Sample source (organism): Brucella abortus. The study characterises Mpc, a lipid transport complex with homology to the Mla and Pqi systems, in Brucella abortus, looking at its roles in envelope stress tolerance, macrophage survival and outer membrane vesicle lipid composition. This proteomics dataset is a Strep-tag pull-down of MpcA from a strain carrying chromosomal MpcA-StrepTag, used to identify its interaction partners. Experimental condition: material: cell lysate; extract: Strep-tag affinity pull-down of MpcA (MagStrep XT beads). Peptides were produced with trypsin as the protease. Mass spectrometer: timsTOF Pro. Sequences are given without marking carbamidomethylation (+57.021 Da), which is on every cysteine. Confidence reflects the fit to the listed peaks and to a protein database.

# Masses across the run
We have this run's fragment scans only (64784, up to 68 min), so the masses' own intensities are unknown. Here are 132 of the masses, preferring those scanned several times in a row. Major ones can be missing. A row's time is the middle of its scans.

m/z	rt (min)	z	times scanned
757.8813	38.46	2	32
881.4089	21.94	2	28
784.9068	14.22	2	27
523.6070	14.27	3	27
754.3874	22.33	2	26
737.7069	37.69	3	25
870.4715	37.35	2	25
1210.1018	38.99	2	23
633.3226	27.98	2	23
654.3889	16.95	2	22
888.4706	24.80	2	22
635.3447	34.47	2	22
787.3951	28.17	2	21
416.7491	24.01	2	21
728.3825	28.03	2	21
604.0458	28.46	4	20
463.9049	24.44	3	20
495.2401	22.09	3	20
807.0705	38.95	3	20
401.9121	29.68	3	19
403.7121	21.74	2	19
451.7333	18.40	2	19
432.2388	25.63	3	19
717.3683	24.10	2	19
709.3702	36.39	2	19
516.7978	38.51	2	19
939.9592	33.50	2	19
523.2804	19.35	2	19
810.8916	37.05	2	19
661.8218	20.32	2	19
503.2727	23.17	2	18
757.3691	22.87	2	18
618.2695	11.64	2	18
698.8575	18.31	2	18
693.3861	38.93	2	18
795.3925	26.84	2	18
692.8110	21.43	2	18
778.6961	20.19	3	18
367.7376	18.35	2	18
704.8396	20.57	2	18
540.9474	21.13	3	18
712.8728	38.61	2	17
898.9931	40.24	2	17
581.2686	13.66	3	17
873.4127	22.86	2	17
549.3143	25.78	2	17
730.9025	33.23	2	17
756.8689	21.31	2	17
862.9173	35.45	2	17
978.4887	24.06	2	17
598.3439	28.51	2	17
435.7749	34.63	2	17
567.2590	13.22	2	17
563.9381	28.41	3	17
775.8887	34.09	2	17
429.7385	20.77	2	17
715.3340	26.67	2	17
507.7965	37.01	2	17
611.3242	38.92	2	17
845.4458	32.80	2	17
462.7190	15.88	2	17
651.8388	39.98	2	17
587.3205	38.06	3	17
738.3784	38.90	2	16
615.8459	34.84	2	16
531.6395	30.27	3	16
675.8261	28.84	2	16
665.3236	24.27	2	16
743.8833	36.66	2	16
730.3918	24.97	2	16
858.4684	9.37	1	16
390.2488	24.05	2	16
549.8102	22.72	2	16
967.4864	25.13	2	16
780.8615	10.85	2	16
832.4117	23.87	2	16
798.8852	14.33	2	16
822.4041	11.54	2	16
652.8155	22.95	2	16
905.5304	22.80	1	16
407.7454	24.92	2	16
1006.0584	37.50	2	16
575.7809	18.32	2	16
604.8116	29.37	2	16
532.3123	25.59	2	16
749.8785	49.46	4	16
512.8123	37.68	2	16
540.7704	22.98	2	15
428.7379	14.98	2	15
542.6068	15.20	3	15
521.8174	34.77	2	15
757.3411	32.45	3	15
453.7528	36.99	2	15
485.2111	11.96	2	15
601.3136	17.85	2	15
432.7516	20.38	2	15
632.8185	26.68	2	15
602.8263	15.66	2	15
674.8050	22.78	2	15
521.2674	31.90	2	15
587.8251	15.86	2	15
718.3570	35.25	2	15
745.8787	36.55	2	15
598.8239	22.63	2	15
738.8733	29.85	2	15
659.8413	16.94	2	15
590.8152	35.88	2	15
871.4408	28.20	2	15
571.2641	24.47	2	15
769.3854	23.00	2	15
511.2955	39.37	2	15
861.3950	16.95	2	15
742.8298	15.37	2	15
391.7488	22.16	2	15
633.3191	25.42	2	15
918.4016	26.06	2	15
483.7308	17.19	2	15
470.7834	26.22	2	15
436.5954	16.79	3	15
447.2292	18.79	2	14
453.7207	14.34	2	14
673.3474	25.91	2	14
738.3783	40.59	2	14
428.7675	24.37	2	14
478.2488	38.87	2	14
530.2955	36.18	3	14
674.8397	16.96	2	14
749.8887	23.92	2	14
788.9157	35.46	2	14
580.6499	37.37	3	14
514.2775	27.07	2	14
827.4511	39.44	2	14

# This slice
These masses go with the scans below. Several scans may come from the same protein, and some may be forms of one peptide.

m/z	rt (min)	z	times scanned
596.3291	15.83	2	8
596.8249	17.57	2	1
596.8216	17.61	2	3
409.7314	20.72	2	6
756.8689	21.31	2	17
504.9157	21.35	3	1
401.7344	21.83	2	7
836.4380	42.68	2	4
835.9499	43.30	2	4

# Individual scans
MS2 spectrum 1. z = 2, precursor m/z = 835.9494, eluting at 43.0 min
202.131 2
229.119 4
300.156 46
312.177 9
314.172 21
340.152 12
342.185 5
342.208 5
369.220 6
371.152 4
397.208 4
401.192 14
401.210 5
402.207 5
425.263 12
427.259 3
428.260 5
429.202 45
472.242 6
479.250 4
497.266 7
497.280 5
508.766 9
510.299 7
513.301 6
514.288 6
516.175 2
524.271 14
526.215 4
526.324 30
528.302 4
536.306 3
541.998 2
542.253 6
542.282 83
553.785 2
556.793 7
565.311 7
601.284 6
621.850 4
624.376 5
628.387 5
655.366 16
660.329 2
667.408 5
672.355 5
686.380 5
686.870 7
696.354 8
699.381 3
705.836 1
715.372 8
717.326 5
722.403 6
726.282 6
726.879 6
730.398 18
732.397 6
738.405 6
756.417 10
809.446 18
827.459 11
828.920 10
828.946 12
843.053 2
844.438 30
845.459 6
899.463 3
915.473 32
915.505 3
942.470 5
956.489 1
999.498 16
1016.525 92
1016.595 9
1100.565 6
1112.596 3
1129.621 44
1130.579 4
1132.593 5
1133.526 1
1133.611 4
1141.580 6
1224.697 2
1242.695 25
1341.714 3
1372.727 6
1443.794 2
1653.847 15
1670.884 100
Best match: DIAEIITANGFTLHR [99%]
From: Large ribosomal subunit protein bL9 (rplI, Q57ER5)
Peak identities:
- 229.12: b(2)
- 300.16: b(3)
- 312.18: y(2)
- 314.17: IAE internal
- 425.26: y(3)
- 427.26: IAEI internal
- 429.20: b(4)
- 508.77: y(9)++
- 514.29: a(5)
- 524.27: b(5)-H2O
- 542.28: b(5)
- 556.79: y(10)-NH3++
- 565.31: y(10)++
- 621.85: y(11)++
- 655.37: b(6)
- 686.38: y(12)++
- 730.40: y(6)
- 738.41: b(7)-H2O
- 756.42: b(7)
- 809.45: b(8)-H2O
- 827.46: b(8)
- 844.44: y(7)
- 915.47: y(8)
- 999.50: y(9)-NH3
- 1016.53: y(9)
- 1112.60: y(10)-NH3
- 1129.62: y(10)
- 1224.70: y(11)-H2O
- 1242.70: y(11)
- 1341.71: b(13)-H2O
- 1670.88: prec

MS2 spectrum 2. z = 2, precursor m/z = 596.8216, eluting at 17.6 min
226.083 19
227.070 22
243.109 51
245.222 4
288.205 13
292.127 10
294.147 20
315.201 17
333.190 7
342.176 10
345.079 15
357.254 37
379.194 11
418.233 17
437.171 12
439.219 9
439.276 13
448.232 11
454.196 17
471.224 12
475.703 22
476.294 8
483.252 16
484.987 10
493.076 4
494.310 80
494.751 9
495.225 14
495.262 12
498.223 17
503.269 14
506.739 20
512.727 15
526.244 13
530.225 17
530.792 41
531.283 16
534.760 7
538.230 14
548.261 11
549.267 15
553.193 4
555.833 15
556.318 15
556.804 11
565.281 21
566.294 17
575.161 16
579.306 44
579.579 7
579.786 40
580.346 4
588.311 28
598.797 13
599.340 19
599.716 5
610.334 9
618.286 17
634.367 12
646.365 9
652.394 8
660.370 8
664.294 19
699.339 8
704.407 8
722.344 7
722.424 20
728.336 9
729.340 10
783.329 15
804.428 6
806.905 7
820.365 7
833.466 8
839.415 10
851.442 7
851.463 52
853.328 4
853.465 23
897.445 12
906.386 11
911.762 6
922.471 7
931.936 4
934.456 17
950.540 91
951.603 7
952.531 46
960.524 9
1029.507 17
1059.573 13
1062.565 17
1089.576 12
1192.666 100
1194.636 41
Best match: NQVELN(deam)HPIK [98%]
From: Large ribosomal subunit protein bL9 (rplI, Q57ER5)
Peak identities:
- 226.08: b(2)-NH3
- 243.11: b(2)
- 342.18: b(3)
- 357.25: y(3)
- 454.20: b(4)-NH3
- 471.22: b(4)
- 494.31: y(4)
- 495.23: ELN(deam)H internal
- 530.79: y(9)-H2O++
- 531.28: y(9)-NH3++
- 566.29: b(5)-H2O
- 588.31: prec-NH3++
- 699.34: b(6)
- 722.42: y(6)
- 833.47: y(7)-H2O
- 851.46: y(7)
- 950.54: y(8)
- 1029.51: b(9)-NH3

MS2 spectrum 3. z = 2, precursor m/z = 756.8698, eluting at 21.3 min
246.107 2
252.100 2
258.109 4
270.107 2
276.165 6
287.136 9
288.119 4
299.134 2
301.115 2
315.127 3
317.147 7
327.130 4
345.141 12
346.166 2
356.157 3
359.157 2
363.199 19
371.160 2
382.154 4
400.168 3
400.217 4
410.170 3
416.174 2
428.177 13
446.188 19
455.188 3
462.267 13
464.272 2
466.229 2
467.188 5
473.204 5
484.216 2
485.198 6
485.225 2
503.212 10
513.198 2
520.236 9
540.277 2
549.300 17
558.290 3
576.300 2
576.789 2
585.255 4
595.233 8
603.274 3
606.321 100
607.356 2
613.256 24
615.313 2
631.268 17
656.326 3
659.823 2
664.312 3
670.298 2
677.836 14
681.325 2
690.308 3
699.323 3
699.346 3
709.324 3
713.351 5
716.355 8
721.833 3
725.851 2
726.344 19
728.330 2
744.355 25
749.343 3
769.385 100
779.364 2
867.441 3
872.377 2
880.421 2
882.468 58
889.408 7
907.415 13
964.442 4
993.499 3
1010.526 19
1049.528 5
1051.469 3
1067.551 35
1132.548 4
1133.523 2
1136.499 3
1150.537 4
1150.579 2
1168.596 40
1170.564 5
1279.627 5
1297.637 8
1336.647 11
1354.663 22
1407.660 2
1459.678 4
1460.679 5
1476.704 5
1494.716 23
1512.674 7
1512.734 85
Best match: SAGETGQLYGSVSTR [99%]
From: Large ribosomal subunit protein bL9 (rplI, Q57ER5)
Peak identities:
- 258.11: AGE internal
- 270.11: GET-H2O internal
- 276.17: y(2)
- 287.14: TGQ internal
- 288.12: GET internal
- 317.15: a(4)
- 327.13: b(4)-H2O
- 345.14: b(4)
- 359.16: AGET internal
- 363.20: y(3)
- 400.22: TGQL internal
- 416.17: ETGQ internal
- 428.18: b(5)-H2O
- 446.19: b(5)
- 462.27: y(4)
- 485.20: b(6)-H2O
- 503.21: b(6)
- 549.30: y(5)
- 603.27: a(7)
- 606.32: y(6)
- 613.26: b(7)-H2O
- 631.27: b(7)
- 677.84: y(13)++
- 713.35: y(14)++
- 716.36: a(8)
- 726.34: b(8)-H2O
- 744.36: b(8)
- 769.39: y(7)
- 882.47: y(8)
- 889.41: b(9)-H2O
- 907.42: b(9)
- 964.44: b(10)
- 993.50: y(9)-NH3
- 1010.53: y(9)
- 1049.53: y(10)-H2O
- 1051.47: b(11)
- 1067.55: y(10)
- 1150.54: b(12)
- 1150.58: y(11)-H2O
- 1168.60: y(11)
- 1279.63: y(12)-H2O
- 1297.64: y(12)
- 1336.65: y(13)-H2O
- 1354.66: y(13)
- 1512.73: prec

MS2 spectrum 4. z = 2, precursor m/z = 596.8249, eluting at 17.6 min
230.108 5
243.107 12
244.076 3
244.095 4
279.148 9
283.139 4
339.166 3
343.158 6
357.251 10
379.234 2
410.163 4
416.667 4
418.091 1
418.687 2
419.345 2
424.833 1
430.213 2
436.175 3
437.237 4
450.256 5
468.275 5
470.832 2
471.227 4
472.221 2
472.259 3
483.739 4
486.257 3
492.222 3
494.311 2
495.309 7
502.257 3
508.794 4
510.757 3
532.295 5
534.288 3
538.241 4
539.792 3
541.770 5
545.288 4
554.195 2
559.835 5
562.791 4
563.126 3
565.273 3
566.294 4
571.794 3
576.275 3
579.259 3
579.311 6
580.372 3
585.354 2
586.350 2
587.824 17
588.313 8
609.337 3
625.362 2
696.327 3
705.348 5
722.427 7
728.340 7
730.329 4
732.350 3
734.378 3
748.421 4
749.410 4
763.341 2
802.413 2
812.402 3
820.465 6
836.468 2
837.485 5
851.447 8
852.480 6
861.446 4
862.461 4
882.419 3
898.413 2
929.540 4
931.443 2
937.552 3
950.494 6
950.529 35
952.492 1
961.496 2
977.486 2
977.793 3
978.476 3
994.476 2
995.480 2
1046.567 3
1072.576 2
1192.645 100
The same precursor as scan 2 and at about the same time. The peaks in common include scan 2's b(2), b(4), y(3), y(4), y(6), y(7) and y(8).
Best match: NQVELN(deam)HPIK [90%]
From: Large ribosomal subunit protein bL9 (rplI, Q57ER5)
Peak identities:
- 243.11: b(2)
- 357.25: y(3)
- 471.23: b(4)
- 494.31: y(4)
- 539.79: y(9)++
- 566.29: b(5)-H2O
- 587.82: prec-H2O++
- 588.31: prec-NH3++
- 609.34: y(5)
- 722.43: y(6)
- 851.45: y(7)
- 950.53: y(8)

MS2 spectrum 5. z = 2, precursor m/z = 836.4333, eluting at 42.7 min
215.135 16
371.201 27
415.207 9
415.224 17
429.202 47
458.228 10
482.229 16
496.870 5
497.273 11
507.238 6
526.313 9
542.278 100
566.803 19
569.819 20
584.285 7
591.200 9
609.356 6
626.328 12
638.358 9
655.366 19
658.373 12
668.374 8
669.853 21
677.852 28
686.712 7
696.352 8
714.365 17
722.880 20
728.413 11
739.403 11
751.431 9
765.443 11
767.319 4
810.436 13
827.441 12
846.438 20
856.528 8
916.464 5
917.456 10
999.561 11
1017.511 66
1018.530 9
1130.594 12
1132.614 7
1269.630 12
Best match: DIAEIITAN(deam)GFTLHR [45%]
From: Large ribosomal subunit protein bL9 (rplI, Q57ER5), if the peptide is right
Peak identities:
- 429.20: b(4)
- 526.31: y(4)
- 542.28: b(5)
- 655.37: b(6)
- 677.85: y(12)-H2O++
- 827.44: b(8)
- 916.46: y(8)
- 1017.51: y(9)
- 1130.59: y(10)

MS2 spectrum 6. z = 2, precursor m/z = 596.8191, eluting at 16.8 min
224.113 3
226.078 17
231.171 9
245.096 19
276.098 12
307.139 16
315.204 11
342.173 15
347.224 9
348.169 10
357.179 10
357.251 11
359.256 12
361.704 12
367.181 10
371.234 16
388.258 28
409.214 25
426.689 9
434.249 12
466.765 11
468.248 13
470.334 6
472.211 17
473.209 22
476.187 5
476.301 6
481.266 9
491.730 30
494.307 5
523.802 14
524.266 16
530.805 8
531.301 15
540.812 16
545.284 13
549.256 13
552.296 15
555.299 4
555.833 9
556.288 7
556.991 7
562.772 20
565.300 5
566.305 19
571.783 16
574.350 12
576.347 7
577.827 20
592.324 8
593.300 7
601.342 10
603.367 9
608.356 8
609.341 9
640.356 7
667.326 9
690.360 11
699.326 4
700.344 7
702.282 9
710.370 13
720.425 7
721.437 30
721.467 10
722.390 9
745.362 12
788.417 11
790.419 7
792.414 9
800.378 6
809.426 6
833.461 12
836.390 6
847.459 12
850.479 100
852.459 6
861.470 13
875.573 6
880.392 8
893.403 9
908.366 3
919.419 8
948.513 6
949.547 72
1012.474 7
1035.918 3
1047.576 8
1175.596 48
Same precursor as scan 2. A modification may sit on another residue here, which would move the fragments between the two sites. The peaks in common include that scan's b(6), y(3) and y(4).
Best match: N(deam)QVELNHPIK [75%] or NQ(deam)VELNHPIK [20%]
The doubt is over which residue is modified.
From: Large ribosomal subunit protein bL9 (rplI, Q57ER5)
Peak identities, taking the likeliest candidate:
- 226.08: b(2)-H2O
- 357.18: QVE internal
- 357.25: y(3)
- 466.77: y(8)-NH3++
- 472.21: b(4)
- 476.30: y(4)-H2O
- 494.31: y(4)
- 608.36: y(5)
- 699.33: b(6)
- 721.44: y(6)
- 833.46: y(7)-NH3
- 836.39: b(7)
- 850.48: y(7)
- 949.55: y(8)

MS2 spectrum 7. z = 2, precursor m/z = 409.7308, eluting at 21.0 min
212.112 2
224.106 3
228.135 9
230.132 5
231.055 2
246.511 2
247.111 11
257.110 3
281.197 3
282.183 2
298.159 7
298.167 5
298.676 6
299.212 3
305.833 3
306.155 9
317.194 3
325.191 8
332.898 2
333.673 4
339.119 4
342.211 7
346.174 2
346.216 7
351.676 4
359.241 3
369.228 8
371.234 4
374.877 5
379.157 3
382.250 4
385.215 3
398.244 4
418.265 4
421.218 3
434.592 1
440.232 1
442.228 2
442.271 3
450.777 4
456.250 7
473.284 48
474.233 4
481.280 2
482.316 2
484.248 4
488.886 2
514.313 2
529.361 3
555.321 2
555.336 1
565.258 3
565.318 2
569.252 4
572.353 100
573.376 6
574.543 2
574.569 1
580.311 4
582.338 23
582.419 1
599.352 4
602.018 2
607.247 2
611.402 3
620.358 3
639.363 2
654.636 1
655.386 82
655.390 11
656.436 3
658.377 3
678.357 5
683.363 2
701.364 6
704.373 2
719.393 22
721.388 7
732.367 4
Best match: VM(ox)VNIAR [99%]
From: Large ribosomal subunit protein bL9 (rplI, Q57ER5)
Peak identities:
- 247.11: b(2)
- 282.18: b(3)-CH4SO
- 342.21: y(3)-NH3
- 359.24: y(3)
- 398.24: VNIA internal
- 473.28: y(4)
- 555.32: y(5)-NH3
- 572.35: y(5)
- 655.39: y(6)-CH4SO
- 719.39: y(6)

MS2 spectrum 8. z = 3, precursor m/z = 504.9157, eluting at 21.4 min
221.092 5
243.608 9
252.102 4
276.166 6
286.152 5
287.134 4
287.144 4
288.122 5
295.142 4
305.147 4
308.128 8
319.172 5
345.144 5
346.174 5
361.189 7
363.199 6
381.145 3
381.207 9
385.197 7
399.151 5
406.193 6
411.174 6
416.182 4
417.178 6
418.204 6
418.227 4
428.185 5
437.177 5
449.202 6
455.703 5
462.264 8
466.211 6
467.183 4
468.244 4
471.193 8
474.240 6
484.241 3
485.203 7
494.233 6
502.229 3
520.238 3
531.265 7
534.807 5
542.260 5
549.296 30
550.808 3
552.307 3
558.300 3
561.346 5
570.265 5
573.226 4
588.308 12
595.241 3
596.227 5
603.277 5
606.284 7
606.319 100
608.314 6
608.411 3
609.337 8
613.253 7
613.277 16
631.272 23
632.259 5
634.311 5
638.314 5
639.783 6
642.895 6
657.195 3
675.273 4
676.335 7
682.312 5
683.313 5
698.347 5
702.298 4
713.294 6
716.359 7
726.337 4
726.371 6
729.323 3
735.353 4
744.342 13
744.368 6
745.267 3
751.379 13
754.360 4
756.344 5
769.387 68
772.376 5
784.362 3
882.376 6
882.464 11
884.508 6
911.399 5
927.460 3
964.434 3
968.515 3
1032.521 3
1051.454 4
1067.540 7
Same neutral mass as scan 3, in a different charge state and at about the same time. Shared peaks include scan 3's y(2), y(3), y(4), y(5), y(6), y(7), y(8) and y(10).
Best match: SAGETGQLYGSVSTR [99%]
From: Large ribosomal subunit protein bL9 (rplI, Q57ER5)
Peak identities:
- 221.09: YG internal
- 276.17: y(2)
- 287.13: TGQ internal
- 345.14: b(4)
- 346.17: y(3)-NH3
- 363.20: y(3)
- 385.20: y(7)++
- 428.19: b(5)-H2O
- 462.26: y(4)
- 485.20: b(6)-H2O
- 549.30: y(5)
- 588.31: y(6)-H2O
- 606.32: y(6)
- 613.25: b(7)-H2O
- 631.27: b(7)
- 716.36: a(8)
- 726.34: b(8)-H2O
- 744.34: b(8)
- 751.38: y(7)-H2O
- 769.39: y(7)
- 882.46: y(8)
- 964.43: b(10)
- 1051.45: b(11)
- 1067.54: y(10)

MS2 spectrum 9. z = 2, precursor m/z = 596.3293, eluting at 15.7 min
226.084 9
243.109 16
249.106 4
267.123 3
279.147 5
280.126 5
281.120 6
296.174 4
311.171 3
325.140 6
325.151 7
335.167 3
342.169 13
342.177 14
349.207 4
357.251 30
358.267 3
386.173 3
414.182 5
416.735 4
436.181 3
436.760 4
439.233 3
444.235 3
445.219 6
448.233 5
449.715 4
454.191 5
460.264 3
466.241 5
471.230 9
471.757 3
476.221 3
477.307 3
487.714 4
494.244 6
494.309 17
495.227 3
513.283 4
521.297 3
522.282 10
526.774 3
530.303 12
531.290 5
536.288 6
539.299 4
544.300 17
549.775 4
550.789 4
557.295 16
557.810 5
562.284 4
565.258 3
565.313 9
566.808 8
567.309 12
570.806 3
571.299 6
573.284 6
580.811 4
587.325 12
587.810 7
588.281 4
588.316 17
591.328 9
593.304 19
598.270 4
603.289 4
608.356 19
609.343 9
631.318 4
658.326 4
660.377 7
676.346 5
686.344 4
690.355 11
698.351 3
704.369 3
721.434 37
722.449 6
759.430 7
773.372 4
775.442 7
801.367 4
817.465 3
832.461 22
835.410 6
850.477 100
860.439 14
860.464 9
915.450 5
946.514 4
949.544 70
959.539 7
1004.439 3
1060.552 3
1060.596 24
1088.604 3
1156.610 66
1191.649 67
Relative to scan 2, the neutral mass is about 0.98 Da lighter. The peaks in common include scan 2's b(2), b(3), y(3) and y(4). Shifted by that mass: that scan's b(6) to 698.35, y(6) to 721.43, y(7) to 850.48, y(8) to 949.54.
Best match: NQVELNHPIK [99%]
From: Large ribosomal subunit protein bL9 (rplI, Q57ER5)
Peak identities:
- 226.08: b(2)-NH3
- 243.11: b(2)
- 325.15: b(3)-NH3
- 342.18: b(3)
- 357.25: y(3)
- 416.74: y(7)-H2O++
- 454.19: b(4)-NH3
- 494.31: y(4)
- 530.30: y(9)-H2O++
- 539.30: y(9)++
- 587.33: prec-H2O++
- 587.81: prec-NH3++
- 591.33: y(5)-NH3
- 608.36: y(5)
- 698.35: b(6)
- 721.43: y(6)
- 832.46: y(7)-H2O
- 835.41: b(7)
- 850.48: y(7)
- 949.54: y(8)
- 1060.60: y(9)-NH3
- 1191.65: prec

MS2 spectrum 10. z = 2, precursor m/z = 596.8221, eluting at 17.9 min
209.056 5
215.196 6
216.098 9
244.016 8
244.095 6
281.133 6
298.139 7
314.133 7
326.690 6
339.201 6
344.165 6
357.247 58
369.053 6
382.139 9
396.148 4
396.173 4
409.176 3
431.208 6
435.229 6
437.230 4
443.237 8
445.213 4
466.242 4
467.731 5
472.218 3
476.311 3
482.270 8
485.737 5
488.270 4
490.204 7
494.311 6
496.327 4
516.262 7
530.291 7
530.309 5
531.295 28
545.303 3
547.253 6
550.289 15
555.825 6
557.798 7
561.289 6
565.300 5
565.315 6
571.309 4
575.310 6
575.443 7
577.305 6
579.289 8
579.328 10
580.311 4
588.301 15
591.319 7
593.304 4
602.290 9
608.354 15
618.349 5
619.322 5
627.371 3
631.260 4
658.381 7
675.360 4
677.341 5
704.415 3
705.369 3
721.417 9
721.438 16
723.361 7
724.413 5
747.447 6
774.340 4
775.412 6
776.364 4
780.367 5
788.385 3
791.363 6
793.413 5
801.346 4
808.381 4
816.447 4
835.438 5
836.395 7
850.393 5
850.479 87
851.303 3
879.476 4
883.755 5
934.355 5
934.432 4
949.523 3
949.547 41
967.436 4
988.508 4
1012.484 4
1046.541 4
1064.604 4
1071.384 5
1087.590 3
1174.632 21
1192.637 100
Relative to scan 9, the neutral mass is about 0.99 Da heavier. Recurring here: that scan's y(3), y(4), y(5), y(6), y(7) and y(8). Moved by the same mass: that scan's b(2) to 244.10, b(7) to 836.40.
Best match: N(deam)QVELNHPIK [60%] or NQ(deam)VELNHPIK [40%]
The doubt is over which residue is modified.
From: Large ribosomal subunit protein bL9 (rplI, Q57ER5)
Peak identities, taking the likeliest candidate:
- 216.10: a(2)
- 244.10: b(2)
- 357.25: y(3)
- 494.31: y(4)
- 530.31: y(9)-H2O++
- 588.30: prec-NH3++
- 591.32: y(5)-NH3
- 608.35: y(5)
- 704.42: y(6)-NH3
- 721.44: y(6)
- 836.40: b(7)
- 850.48: y(7)
- 949.55: y(8)
- 1046.54: b(9)
- 1192.64: prec

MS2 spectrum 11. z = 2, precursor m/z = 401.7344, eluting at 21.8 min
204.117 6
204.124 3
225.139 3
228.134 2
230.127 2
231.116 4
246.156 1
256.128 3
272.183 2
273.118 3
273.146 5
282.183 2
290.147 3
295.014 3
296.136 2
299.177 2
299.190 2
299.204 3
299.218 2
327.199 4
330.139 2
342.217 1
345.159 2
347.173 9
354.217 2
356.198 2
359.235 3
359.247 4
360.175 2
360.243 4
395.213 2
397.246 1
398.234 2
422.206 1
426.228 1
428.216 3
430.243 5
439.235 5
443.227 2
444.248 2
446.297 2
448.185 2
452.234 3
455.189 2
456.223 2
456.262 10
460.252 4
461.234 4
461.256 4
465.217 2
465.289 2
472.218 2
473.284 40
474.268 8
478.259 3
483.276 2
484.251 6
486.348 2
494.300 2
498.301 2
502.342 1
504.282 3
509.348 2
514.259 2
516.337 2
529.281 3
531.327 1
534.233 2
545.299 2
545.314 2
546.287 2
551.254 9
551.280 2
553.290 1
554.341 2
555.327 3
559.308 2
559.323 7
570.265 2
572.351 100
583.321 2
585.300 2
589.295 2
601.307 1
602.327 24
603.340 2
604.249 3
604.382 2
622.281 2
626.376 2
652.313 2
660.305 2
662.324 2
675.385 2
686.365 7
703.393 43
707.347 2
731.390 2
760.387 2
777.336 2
Against scan 7, this peptide measures about 15.99 Da lighter. Shared peaks include scan 7's y(3), y(4) and y(5). Moved by the same mass: scan 7's b(2) to 231.12, y(6) to 703.39.
Best match: VMVNIAR [99%]
From: Large ribosomal subunit protein bL9 (rplI, Q57ER5)
Peak identities:
- 228.13: NI internal
- 231.12: b(2)
- 246.16: y(2)
- 327.20: VNI internal
- 342.22: y(3)-NH3
- 345.16: MVN internal
- 359.24: y(3)
- 456.26: y(4)-NH3
- 473.28: y(4)
- 555.33: y(5)-NH3
- 572.35: y(5)
- 686.37: y(6)-NH3
- 703.39: y(6)

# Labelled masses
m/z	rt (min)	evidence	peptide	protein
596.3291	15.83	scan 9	NQVELNHPIK	rplI
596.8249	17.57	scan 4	NQVELN(deam)HPIK	rplI
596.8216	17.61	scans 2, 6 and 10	NQVELN(deam)HPIK	rplI
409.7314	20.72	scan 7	VM(ox)VNIAR	rplI
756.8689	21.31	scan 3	SAGETGQLYGSVSTR	rplI
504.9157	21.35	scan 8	SAGETGQLYGSVSTR	rplI
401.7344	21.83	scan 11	VMVNIAR	rplI
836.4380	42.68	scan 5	DIAEIITAN(deam)GFTLHR (only a guess)	rplI, if the peptide is right
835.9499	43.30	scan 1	DIAEIITANGFTLHR	rplI

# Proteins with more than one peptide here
- Scans 1, 2, 3, 4, 6, 7, 8, 9, 10 and 11: 4 peptides of Large ribosomal subunit protein bL9 (rplI, Q57ER5). These scans cover residues 82-121 and 140-146 of its 189 residues. Scan 5 may belong here too.